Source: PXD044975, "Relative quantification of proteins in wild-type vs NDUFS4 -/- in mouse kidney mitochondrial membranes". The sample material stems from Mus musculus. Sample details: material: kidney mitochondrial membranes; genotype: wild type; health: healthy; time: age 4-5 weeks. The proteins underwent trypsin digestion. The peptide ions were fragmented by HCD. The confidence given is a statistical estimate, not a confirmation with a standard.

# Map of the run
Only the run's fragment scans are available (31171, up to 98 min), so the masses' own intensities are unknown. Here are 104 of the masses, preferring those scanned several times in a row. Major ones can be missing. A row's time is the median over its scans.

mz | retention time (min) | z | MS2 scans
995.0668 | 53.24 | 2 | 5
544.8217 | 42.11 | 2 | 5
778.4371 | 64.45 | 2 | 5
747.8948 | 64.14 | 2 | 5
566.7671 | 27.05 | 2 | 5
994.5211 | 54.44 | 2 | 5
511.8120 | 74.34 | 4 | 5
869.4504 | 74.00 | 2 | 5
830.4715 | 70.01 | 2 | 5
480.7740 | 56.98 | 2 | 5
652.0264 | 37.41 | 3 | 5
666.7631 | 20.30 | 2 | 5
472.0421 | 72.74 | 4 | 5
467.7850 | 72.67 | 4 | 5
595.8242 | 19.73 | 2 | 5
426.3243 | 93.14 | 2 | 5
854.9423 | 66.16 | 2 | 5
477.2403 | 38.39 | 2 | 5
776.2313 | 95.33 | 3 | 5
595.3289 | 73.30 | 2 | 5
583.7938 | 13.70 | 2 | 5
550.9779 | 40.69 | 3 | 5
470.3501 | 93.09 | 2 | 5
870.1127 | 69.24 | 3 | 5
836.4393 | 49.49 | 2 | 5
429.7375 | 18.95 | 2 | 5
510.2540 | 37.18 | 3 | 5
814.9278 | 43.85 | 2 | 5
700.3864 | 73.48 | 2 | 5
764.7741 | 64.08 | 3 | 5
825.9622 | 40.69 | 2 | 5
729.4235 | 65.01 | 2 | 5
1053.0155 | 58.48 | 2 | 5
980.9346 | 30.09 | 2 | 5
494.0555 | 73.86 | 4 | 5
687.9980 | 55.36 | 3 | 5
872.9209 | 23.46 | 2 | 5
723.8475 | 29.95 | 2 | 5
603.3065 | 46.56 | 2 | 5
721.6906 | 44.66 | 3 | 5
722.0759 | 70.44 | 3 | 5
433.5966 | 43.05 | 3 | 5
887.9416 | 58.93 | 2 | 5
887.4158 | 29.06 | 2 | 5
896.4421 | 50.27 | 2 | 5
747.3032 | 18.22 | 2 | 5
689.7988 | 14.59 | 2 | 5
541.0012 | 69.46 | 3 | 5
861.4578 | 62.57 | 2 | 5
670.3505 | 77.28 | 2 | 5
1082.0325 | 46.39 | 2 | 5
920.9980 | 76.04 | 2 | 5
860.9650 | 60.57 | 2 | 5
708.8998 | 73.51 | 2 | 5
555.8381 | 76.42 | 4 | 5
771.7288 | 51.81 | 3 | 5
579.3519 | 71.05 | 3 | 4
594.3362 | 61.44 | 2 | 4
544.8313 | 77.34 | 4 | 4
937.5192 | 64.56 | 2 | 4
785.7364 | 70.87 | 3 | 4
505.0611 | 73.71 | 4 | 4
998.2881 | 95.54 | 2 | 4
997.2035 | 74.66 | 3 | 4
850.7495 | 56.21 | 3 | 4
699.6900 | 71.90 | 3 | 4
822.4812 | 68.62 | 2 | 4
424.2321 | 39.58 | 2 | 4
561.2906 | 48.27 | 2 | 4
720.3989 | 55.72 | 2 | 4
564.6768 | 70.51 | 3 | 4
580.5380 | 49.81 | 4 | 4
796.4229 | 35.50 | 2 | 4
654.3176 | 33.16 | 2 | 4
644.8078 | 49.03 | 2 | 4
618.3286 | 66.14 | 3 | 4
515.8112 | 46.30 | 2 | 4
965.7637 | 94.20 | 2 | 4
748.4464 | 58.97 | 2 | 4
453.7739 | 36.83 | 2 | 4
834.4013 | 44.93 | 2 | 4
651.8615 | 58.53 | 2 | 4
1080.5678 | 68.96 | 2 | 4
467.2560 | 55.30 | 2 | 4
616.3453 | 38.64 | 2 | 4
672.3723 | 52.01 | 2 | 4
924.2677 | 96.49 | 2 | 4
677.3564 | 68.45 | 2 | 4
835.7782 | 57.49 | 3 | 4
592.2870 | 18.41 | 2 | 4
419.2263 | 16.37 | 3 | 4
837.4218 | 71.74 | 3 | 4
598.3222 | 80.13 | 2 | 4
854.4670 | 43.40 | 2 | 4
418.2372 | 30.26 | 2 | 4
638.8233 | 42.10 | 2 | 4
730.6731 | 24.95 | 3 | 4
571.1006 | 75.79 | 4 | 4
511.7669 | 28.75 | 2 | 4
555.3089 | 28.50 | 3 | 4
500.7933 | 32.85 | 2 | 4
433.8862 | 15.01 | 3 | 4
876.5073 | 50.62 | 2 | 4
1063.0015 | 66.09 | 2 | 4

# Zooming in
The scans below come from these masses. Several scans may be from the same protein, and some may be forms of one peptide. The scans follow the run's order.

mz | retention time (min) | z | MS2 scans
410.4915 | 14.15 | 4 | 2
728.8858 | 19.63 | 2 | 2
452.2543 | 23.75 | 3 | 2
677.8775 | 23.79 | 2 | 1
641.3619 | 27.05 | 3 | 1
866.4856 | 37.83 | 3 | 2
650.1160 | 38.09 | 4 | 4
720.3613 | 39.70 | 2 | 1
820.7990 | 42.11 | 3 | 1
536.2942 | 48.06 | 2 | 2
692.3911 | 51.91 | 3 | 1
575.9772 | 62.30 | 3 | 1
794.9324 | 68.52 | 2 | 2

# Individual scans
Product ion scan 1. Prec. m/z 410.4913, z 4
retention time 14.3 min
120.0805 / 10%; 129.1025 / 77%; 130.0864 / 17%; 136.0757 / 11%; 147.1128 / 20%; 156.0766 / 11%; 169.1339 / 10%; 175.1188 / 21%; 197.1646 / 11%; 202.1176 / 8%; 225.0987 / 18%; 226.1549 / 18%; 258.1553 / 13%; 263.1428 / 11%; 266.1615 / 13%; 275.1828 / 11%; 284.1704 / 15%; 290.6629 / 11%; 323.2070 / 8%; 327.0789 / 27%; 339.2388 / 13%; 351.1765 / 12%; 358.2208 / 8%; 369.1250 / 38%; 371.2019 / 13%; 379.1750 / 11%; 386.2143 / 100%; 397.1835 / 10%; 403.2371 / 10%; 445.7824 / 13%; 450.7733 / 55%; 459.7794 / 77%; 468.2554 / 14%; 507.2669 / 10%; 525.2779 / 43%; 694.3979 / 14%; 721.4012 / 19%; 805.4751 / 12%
Ions assigned: y1 = 147.1128, y2 = 284.1704, y3 = 371.2019, y4 = 468.2554, y5 = 525.2779, y5++ = 263.1428, y7 = 721.4012, b2 = 258.1553, b3 = 386.2143, b5++ = 290.6629, b7 = 805.4751, b7++ = 403.2371, b8++ = 459.7794, y1-H2O = 129.1025, y1-NH3 = 130.0864, y2-H2O = 266.1615, y5-H2O = 507.2669, b8-H2O++ = 450.7733, a3 = 358.2208, int SH = 225.0987, int PK = 226.1549, int PPK = 323.2070, int PKL = 339.2388, int GPSH = 379.1750
Match: RTQPPPKLPVGPSHK
Conf.: 99%
Source protein: NADH dehydrogenase [ubiquinone] 1 alpha subcomplex subunit 7 (Ndufa7, Q9Z1P6)

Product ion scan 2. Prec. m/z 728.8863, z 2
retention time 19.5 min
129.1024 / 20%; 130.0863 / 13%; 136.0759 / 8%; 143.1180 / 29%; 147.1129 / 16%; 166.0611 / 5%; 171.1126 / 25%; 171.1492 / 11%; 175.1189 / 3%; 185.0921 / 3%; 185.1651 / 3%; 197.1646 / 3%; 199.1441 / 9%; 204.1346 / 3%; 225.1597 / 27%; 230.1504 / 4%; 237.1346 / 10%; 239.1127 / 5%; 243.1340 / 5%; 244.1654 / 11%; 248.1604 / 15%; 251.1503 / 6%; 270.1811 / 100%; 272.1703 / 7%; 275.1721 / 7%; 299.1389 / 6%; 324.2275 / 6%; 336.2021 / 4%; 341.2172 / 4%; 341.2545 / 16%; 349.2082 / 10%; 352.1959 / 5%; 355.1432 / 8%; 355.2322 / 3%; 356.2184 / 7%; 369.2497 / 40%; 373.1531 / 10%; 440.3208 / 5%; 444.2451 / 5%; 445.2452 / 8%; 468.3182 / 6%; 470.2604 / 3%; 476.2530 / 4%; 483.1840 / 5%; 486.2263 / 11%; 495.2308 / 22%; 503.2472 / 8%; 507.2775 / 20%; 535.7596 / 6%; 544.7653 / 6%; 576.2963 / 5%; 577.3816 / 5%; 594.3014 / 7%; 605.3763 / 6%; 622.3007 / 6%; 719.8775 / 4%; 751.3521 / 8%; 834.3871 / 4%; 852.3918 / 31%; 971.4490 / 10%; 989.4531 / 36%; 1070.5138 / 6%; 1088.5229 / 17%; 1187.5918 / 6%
Ions assigned: y1 = 147.1129, y2 = 248.1604, y3 = 349.2082, y5 = 507.2775, y6 = 622.3007, y7 = 751.3521, y8 = 852.3918, y9 = 989.4531, y9++ = 495.2308, y10 = 1088.5229, y10++ = 544.7653, y11 = 1187.5918, y11++ = 594.3014, b2 = 171.1126, b3 = 270.1811, b4 = 369.2497, b5 = 468.3182, b6 = 605.3763, y1-H2O = 129.1024, y1-NH3 = 130.0863, y2-H2O = 230.1504, y8-H2O = 834.3871, y9-H2O = 971.4490, y9-H2O++ = 486.2263, y10-H2O = 1070.5138, y10-H2O++ = 535.7596, a2 = 143.1180, a4 = 341.2545, a5 = 440.3208, a6 = 577.3816, precursor-H2O++ = 719.8775, int VV-CO = 171.1492, int VV = 199.1441, int VH = 237.1346, int HT = 239.1127, int VVH = 336.2021, int HTED = 483.1840
Match: GLVVVHTEDGTTTK
Conf.: 99%
Source protein: ATP synthase F(1) complex subunit delta, mitochondrial (Atp5f1d, Q9D3D9)

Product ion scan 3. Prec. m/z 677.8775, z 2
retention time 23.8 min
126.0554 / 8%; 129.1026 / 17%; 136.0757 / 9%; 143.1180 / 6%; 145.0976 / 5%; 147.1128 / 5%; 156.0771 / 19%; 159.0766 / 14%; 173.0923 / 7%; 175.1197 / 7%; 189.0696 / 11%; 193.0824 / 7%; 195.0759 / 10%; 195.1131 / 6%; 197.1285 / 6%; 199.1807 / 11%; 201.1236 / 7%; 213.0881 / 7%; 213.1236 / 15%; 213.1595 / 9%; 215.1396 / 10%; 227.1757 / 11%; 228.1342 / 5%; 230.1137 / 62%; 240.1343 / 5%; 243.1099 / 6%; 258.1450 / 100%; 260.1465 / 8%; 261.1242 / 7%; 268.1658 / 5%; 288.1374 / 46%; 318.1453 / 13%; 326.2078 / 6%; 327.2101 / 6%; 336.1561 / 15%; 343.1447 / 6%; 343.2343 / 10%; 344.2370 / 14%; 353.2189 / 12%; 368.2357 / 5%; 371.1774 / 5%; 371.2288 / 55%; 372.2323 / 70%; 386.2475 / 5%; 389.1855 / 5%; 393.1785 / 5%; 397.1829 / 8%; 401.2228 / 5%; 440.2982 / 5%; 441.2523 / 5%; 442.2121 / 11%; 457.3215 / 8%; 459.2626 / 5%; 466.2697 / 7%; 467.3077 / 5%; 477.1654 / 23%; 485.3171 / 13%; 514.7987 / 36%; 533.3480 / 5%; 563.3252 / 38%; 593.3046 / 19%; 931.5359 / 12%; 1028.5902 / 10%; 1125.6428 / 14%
Ions assigned: y1 = 156.0771, y2 = 243.1099, y4 = 397.1829, y6 = 593.3046, y9 = 931.5359, y9++ = 466.2697, y10 = 1028.5902, y10++ = 514.7987, y11 = 1125.6428, y11++ = 563.3252, b2 = 230.1137, b2-NH3 = 213.0881, int PPPKL = 533.3480
Match: TQPPPKLPVGPSH
Conf.: 99%
Source protein: NADH dehydrogenase [ubiquinone] 1 alpha subcomplex subunit 7 (Ndufa7, Q9Z1P6)

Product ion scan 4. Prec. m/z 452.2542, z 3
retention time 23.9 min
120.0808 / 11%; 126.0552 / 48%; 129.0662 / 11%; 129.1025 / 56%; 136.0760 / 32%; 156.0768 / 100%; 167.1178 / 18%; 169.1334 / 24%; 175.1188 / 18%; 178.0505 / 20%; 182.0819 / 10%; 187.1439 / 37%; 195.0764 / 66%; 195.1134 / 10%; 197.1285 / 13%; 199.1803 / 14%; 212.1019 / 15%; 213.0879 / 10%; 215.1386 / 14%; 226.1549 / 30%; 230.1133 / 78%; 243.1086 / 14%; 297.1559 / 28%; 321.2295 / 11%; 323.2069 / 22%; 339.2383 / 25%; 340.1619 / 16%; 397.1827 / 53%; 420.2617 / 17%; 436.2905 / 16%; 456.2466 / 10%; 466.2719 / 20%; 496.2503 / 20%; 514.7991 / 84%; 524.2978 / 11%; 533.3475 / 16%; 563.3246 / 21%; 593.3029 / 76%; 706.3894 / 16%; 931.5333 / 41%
Same neutral mass as scan 3, in a different charge state and at about the same time. Recurring here: that scan's y1, y2, y4, y6, y9, y9++, y10++ and y11++.
Ions assigned: y1 = 156.0768, y2 = 243.1086, y3 = 340.1619, y4 = 397.1827, y5 = 496.2503, y6 = 593.3029, y6++ = 297.1559, y7 = 706.3894, y9 = 931.5333, y9++ = 466.2719, y10++ = 514.7991, y11++ = 563.3246, b2 = 230.1133, b2-H2O = 212.1019, b2-NH3 = 213.0879, int PP-CO = 167.1178, int PV-CO = 169.1334, int PP = 195.1134, int PV = 197.1285, int PK = 226.1549, int PPK = 323.2069, int PKL = 339.2383, int PPPK = 420.2617, int PPKL = 436.2905, int PPPKL = 533.3475
Match: TQPPPKLPVGPSH
Conf.: 99%
Source protein: NADH dehydrogenase [ubiquinone] 1 alpha subcomplex subunit 7 (Ndufa7, Q9Z1P6)

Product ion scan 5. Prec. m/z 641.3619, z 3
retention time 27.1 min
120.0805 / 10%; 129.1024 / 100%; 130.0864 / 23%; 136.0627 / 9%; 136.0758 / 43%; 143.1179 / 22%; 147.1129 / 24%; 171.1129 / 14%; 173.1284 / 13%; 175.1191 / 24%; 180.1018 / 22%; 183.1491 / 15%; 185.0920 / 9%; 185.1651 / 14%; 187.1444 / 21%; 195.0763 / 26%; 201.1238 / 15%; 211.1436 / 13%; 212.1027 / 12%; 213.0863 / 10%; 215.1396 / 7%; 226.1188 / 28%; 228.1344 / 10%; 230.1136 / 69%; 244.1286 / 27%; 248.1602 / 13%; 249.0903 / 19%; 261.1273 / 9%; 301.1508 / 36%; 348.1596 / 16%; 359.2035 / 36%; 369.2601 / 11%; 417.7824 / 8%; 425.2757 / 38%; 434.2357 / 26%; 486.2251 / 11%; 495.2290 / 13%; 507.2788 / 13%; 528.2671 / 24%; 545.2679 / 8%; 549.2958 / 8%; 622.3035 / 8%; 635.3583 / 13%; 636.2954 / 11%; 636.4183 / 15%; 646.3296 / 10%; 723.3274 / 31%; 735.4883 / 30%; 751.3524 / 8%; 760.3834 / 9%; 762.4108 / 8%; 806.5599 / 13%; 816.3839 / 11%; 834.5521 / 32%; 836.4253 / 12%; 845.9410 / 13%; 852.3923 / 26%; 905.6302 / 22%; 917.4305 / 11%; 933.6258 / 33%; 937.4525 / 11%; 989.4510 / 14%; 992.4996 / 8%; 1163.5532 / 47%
Compared with scan 2, the neutral mass is about 465.31 Da heavier. Shared peaks include that scan's y1, y2, y5, y6, y7, y8, y9 and y9++. Moved by the same mass: that scan's b2 to 636.4183 (b6 here), b3 to 735.4883 (b7 here), b4 to 834.5521 (b8 here), b5 to 933.6258 (b9 here).
Ions assigned: y1 = 147.1129, y2 = 248.1602, y5 = 507.2788, y6 = 622.3035, y7 = 751.3524, y8 = 852.3923, y9 = 989.4510, y9++ = 495.2290, b3 = 369.2601, b6 = 636.4183, b7 = 735.4883, b8 = 834.5521, b8++ = 417.7824, b9 = 933.6258, y1-H2O = 129.1024, y1-NH3 = 130.0864, y9-H2O++ = 486.2251, a2 = 185.1651, a8 = 806.5599, a9 = 905.6302, precursor-H2O+++ = 635.3583
Match: VLRPGLVVVHTEDGTTTK
Conf.: 99%
Source protein: ATP synthase F(1) complex subunit delta, mitochondrial (Atp5f1d, Q9D3D9)

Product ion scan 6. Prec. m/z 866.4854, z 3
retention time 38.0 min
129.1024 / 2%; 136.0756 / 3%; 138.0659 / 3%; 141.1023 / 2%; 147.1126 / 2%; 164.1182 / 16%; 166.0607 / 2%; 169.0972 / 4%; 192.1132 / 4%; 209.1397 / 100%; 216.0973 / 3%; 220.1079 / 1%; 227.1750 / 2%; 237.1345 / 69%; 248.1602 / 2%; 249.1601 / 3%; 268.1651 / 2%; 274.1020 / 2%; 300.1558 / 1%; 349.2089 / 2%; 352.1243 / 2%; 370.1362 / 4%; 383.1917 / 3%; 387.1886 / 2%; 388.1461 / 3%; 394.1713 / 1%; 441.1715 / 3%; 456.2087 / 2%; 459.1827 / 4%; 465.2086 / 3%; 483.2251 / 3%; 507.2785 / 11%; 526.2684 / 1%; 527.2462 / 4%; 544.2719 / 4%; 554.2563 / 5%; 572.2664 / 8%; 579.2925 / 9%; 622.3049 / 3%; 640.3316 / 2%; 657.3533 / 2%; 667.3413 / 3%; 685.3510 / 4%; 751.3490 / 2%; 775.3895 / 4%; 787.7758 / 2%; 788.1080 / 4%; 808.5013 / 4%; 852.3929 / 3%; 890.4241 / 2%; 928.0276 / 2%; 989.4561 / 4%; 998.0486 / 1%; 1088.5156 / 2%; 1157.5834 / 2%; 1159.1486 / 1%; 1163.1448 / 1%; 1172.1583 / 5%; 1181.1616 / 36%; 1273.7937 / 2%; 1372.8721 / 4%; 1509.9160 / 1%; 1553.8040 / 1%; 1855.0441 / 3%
Compared with scan 5, the neutral mass is about 675.37 Da heavier. The peaks in common include scan 5's y1, y2, y5, y6, y7, y8 and y9. Shifted by that mass: that scan's b8 to 1509.9160 (b14 here).
Ions assigned: y1 = 147.1126, y2 = 248.1602, y3 = 349.2089, y5 = 507.2785, y6 = 622.3049, y7 = 751.3490, y8 = 852.3929, y9 = 989.4561, y10 = 1088.5156, y15 = 1553.8040, y22++ = 1181.1616, y22+++ = 787.7758, b2 = 237.1345, b14 = 1509.9160, y1-H2O = 129.1024, y22-H2O++ = 1172.1583, a2 = 209.1397, int PGL = 268.1651, int DGT = 274.1020, y22+++ iso1 = 788.1080
Match: HVPTLQVLRPGLVVVHTEDGTTTK
Conf.: 90%
Source protein: ATP synthase F(1) complex subunit delta, mitochondrial (Atp5f1d, Q9D3D9)

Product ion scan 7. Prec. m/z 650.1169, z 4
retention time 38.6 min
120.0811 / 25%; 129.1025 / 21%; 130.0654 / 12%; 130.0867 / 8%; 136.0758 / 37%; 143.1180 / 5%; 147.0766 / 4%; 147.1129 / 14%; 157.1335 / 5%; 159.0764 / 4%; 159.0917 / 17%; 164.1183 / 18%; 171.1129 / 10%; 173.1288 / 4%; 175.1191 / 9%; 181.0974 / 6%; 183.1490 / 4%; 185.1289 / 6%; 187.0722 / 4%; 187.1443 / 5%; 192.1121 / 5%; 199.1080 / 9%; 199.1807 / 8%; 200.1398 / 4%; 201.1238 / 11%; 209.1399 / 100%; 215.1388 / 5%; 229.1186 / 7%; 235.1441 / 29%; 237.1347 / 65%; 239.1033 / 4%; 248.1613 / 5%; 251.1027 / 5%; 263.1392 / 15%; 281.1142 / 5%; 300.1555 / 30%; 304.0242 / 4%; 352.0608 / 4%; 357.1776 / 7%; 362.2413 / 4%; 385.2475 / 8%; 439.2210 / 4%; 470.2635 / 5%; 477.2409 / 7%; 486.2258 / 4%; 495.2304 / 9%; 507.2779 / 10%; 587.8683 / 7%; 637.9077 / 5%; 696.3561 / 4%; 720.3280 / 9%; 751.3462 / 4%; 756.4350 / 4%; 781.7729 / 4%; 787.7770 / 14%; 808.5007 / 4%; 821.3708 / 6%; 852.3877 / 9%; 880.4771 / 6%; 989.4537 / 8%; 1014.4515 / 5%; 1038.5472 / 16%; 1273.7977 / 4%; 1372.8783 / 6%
Same neutral mass as scan 6, at another charge. Shared peaks include that scan's b2, y1, y2, y5, y7, y8, y9 and y22+++.
Ions assigned: y1 = 147.1129, y2 = 248.1613, y5 = 507.2779, y7 = 751.3462, y8 = 852.3877, y9 = 989.4537, y9++ = 495.2304, y22+++ = 787.7770, b2 = 237.1347, y1-H2O = 129.1025, y1-NH3 = 130.0867, y9-H2O++ = 486.2258, a2 = 209.1399
Match: HVPTLQVLRPGLVVVHTEDGTTTK
Conf.: 90%
Source protein: ATP synthase F(1) complex subunit delta, mitochondrial (Atp5f1d, Q9D3D9)

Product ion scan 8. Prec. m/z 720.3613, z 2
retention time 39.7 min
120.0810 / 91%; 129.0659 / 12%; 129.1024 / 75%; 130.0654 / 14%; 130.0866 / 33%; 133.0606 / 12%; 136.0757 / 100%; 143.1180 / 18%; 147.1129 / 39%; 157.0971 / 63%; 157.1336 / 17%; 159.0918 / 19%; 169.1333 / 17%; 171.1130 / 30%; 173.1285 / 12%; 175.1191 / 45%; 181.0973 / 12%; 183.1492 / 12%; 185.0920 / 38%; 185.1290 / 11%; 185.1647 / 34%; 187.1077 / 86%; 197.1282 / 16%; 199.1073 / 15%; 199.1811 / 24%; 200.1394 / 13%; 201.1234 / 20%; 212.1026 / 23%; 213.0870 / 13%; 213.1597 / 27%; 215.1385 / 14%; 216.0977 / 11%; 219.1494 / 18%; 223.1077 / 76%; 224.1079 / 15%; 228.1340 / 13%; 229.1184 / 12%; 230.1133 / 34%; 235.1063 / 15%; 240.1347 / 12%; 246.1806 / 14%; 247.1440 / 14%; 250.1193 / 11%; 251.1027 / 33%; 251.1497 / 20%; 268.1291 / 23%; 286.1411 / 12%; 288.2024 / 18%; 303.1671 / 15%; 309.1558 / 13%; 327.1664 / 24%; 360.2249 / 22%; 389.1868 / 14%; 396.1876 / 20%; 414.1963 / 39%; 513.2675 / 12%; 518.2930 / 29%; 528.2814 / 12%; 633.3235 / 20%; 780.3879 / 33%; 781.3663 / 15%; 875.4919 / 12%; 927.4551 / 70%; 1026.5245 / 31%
Ions assigned: y1 = 147.1129, y2 = 246.1806, y3 = 360.2249, y5 = 518.2930, y6 = 633.3235, y7 = 780.3879, y8 = 927.4551, y9 = 1026.5245, b2 = 185.0920, b3 = 286.1411, b4 = 414.1963, b5 = 513.2675, y1-H2O = 129.1024, y1-NH3 = 130.0866, b3-H2O = 268.1291, b4-H2O = 396.1876, a2 = 157.0971, int PTQ-H2O = 309.1558, int PTQ = 327.1664, F immonium = 120.0810
Match: SPTQVFFDSANVK
Conf.: 99%
Source protein: ATP synthase F(1) complex subunit delta, mitochondrial (Atp5f1d, Q9D3D9)

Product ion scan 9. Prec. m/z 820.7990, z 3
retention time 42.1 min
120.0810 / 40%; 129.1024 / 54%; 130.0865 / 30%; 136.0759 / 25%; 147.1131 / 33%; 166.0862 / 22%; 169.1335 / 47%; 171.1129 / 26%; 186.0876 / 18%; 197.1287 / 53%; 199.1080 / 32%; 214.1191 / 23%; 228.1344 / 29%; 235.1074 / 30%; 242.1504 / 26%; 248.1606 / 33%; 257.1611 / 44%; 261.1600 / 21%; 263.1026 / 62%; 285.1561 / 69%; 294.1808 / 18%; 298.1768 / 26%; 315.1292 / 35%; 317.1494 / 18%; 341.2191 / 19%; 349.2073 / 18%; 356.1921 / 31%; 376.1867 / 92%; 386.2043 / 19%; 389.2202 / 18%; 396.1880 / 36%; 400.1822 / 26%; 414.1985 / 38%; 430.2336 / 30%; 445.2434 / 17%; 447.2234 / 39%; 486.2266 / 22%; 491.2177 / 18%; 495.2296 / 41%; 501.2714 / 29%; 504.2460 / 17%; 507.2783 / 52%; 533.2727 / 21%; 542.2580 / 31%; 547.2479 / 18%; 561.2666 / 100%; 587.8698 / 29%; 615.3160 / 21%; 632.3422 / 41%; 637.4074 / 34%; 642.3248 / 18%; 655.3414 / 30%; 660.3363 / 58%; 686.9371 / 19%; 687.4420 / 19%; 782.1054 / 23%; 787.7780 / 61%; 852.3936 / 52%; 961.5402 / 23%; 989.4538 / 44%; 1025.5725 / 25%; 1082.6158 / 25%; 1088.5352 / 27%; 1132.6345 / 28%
Relative to scan 6, this peptide measures about 137.06 Da lighter. Shared peaks include that scan's y1, y2, y3, y5, y8, y9 and y22+++.
Ions assigned: y1 = 147.1131, y2 = 248.1606, y3 = 349.2073, y5 = 507.2783, y8 = 852.3936, y9 = 989.4538, y9++ = 495.2296, y18++ = 961.5402, y19++ = 1025.5725, y21++ = 1132.6345, y22+++ = 787.7780, b2 = 197.1287, b3 = 298.1768, b11++ = 587.8698, b12++ = 637.4074, b13++ = 686.9371, y1-H2O = 129.1024, y1-NH3 = 130.0865, y9-H2O++ = 486.2266, a2 = 169.1335, int LQV = 341.2191, b13++ iso1 = 687.4420
Match: VPTLQVLRPGLVVVHTEDGTTTK
Conf.: 99%
Source protein: ATP synthase F(1) complex subunit delta, mitochondrial (Atp5f1d, Q9D3D9)

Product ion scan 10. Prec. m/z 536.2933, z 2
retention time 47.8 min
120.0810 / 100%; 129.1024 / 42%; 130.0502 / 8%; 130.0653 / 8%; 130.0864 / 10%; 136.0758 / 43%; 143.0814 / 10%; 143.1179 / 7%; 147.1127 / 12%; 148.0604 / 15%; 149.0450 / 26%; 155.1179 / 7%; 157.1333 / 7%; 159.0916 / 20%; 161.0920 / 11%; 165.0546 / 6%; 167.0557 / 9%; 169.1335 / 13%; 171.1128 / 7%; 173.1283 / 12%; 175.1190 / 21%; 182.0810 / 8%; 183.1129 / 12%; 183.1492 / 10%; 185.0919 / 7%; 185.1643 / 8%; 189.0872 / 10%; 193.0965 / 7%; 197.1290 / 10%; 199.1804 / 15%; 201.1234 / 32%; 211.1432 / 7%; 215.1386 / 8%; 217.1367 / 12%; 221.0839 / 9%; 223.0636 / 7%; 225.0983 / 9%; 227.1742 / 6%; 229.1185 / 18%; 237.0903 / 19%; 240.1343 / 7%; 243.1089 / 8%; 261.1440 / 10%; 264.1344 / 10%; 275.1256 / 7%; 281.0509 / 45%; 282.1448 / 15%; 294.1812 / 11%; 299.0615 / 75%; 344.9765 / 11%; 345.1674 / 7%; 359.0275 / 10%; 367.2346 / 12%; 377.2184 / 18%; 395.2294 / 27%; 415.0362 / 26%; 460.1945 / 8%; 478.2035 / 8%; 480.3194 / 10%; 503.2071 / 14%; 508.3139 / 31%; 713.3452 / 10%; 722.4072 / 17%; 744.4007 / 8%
Ions assigned: y2 = 237.0903, y7 = 744.4007, b2 = 229.1185, b7 = 722.4072, a2 = 201.1234
Match: EVVPPSIIMS
Conf.: 45%
Could also be: GTLYELTFK 10%
More than one peptide fits the precursor and some of the fragments.
Source protein: NADH dehydrogenase [ubiquinone] 1 alpha subcomplex subunit 7 (Ndufa7, Q9Z1P6), if the peptide is right

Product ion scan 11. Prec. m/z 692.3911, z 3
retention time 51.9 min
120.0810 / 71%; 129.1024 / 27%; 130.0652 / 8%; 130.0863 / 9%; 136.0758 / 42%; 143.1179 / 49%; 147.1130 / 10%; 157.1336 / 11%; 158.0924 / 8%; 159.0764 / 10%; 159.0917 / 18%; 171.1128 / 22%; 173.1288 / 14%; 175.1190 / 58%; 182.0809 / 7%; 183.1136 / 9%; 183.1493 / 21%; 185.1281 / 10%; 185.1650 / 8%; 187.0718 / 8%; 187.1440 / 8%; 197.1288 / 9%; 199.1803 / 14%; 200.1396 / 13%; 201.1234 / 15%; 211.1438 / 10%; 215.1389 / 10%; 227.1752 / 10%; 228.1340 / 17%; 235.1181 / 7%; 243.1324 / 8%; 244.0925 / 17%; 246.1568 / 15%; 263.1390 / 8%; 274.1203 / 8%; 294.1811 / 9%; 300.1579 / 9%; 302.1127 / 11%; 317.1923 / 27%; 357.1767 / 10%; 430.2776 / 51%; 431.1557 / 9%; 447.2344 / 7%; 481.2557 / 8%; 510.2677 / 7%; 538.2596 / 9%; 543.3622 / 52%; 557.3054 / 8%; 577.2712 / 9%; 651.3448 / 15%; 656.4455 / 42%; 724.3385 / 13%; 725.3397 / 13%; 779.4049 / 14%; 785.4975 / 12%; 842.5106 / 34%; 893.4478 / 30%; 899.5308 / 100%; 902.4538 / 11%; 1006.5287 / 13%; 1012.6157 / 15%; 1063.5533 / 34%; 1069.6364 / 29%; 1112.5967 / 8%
Ions assigned: y1 = 175.1190, y2 = 246.1568, y3 = 317.1923, y4 = 430.2776, y5 = 543.3622, y6 = 656.4455, y8 = 842.5106, y9 = 899.5308, y10 = 1012.6157, y11 = 1069.6364, b2 = 171.1128, b3 = 300.1579, b5 = 538.2596, b6 = 651.3448, b7 = 779.4049, b8 = 893.4478, b9 = 1006.5287, b10 = 1063.5533, y1-NH3 = 158.0924, a2 = 143.1179, a5 = 510.2677, int LA-CO = 157.1336, int GE-CO = 159.0764, int LA = 185.1281, int GE = 187.0718, int LL-CO = 199.1803, int NL-CO = 200.1396, int EL-CO = 215.1389, int LL = 227.1752, int NL = 228.1340, int EL = 243.1324, int GGE = 244.0925, int LGGE = 357.1767
Match: AVETHLQNLGLGGELLLAAR
Conf.: 99%
Source protein: Atypical kinase COQ8A, mitochondrial (Coq8a, Q60936)

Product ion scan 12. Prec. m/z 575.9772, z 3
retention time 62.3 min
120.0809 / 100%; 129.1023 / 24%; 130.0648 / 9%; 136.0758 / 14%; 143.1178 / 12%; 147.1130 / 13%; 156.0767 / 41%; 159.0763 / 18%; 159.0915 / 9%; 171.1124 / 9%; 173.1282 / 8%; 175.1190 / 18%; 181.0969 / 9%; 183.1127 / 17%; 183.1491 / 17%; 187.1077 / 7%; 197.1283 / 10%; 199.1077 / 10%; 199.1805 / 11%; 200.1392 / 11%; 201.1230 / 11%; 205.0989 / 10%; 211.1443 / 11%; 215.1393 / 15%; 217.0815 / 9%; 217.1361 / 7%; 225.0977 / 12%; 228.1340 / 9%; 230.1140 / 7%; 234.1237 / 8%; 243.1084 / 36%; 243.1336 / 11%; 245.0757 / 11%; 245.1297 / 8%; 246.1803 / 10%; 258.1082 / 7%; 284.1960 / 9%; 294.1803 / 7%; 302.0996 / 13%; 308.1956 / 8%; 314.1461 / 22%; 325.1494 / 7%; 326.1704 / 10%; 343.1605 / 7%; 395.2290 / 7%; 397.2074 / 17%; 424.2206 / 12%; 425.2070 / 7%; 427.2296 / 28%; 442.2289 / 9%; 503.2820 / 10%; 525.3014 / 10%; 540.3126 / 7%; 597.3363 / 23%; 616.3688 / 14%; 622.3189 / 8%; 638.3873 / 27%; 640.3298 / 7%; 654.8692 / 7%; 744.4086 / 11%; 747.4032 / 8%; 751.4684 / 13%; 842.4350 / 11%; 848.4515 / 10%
Ions assigned: y1 = 156.0767, y2 = 243.1084, y3 = 314.1461, y4 = 427.2296, y5 = 540.3126, y6 = 597.3363, y7 = 744.4086, b2 = 228.1340, b3 = 343.1605, b4 = 442.2289, b6 = 640.3298, y2-H2O = 225.0977, b3-H2O = 325.1494, b4-H2O = 424.2206, b4-NH3 = 425.2070, b6-H2O = 622.3189, a2 = 200.1392, int GI-CO = 143.1178, int TG = 159.0763, int GI = 171.1124, int PT-H2O = 181.0969, int VP = 197.1283, int PT = 199.1077, int FG = 205.0989, int TL = 215.1393, int TGA = 230.1140, int GIL = 284.1960, F immonium = 120.0809
Match: QVDVPTLTGAFGILASH
Conf.: 99%
Source protein: ATP synthase F(1) complex subunit delta, mitochondrial (Atp5f1d, Q9D3D9)

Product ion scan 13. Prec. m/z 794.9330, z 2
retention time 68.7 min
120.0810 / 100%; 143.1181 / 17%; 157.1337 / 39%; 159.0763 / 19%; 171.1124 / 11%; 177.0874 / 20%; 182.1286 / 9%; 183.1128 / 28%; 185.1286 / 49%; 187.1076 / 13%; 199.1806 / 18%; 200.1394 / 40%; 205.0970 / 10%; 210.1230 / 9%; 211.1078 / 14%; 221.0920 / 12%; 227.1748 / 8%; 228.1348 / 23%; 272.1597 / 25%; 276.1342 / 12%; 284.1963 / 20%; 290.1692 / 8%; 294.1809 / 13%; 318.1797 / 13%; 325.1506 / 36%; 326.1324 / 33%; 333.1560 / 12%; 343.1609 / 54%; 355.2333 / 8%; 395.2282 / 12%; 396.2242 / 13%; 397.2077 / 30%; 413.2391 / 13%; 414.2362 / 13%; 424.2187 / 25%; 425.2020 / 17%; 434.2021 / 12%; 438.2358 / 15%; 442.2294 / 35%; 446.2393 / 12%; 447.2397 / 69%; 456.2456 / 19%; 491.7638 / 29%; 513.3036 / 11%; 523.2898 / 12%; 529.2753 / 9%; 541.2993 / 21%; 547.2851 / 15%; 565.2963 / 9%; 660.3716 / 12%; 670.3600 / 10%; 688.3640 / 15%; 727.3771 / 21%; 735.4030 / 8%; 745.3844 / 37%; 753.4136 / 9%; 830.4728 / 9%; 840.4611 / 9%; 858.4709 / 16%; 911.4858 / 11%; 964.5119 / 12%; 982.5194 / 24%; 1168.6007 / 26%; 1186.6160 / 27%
Compared with scan 12, this peptide measures about 137.06 Da lighter. Recurring here: scan 12's b2, b3 and b4. Shifted by that mass: scan 12's y3 to 177.0874 (y2 here), y4 to 290.1692 (y3 here).
Ions assigned: y2 = 177.0874, y3 = 290.1692, y8 = 735.4030, b2 = 228.1348, b3 = 343.1609, b4 = 442.2294, b7 = 753.4136, b9 = 911.4858, b10 = 982.5194, b12 = 1186.6160, y2-H2O = 159.0763, y3-H2O = 272.1597, y7-H2O = 660.3716, b2-H2O = 210.1230, b2-NH3 = 211.1078, b3-H2O = 325.1506, b3-NH3 = 326.1324, b4-H2O = 424.2187, b4-NH3 = 425.2020, b10-H2O = 964.5119, b12-H2O = 1168.6007, a2 = 200.1394, a4 = 414.2362, int GI-CO = 143.1181, int LA-CO = 157.1337, int GI = 171.1124, int LA = 185.1286, int IL-CO = 199.1806, int FG = 205.0970, int IL = 227.1748, int GAF = 276.1342, int GIL = 284.1963, int FGI = 318.1797, int GAFG = 333.1560, int GILA = 355.2333, int PTLT = 413.2391, int PTLTGA = 541.2993, F immonium = 120.0810
Match: QVDVPTLTGAFGILAS
Conf.: 99%
Source protein: ATP synthase F(1) complex subunit delta, mitochondrial (Atp5f1d, Q9D3D9)

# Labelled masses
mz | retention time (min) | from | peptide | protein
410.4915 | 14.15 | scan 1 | RTQPPPKLPVGPSHK | Ndufa7
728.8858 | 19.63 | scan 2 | GLVVVHTEDGTTTK | Atp5f1d
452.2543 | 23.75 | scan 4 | TQPPPKLPVGPSH | Ndufa7
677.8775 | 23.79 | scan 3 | TQPPPKLPVGPSH | Ndufa7
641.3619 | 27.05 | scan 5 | VLRPGLVVVHTEDGTTTK | Atp5f1d
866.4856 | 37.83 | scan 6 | HVPTLQVLRPGLVVVHTEDGTTTK | Atp5f1d
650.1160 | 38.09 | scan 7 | HVPTLQVLRPGLVVVHTEDGTTTK | Atp5f1d
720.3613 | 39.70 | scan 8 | SPTQVFFDSANVK | Atp5f1d
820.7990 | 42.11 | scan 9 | VPTLQVLRPGLVVVHTEDGTTTK | Atp5f1d
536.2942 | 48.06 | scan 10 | EVVPPSIIMS (only a guess) | Ndufa7, if the peptide is right
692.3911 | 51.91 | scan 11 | AVETHLQNLGLGGELLLAAR | Coq8a
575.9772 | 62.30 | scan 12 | QVDVPTLTGAFGILASH | Atp5f1d
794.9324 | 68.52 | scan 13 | QVDVPTLTGAFGILAS | Atp5f1d

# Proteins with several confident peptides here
- Scans 1, 3 and 4: 2 peptides of NADH dehydrogenase [ubiquinone] 1 alpha subcomplex subunit 7 (Ndufa7, Q9Z1P6). These scans cover residues 34-48 of its 113 residues. Scan 10 may belong here too.
- Scans 2, 5, 6, 7, 8, 9, 12 and 13: 7 peptides of ATP synthase F(1) complex subunit delta, mitochondrial (Atp5f1d, Q9D3D9). These scans cover residues 44-96 of its 168 residues.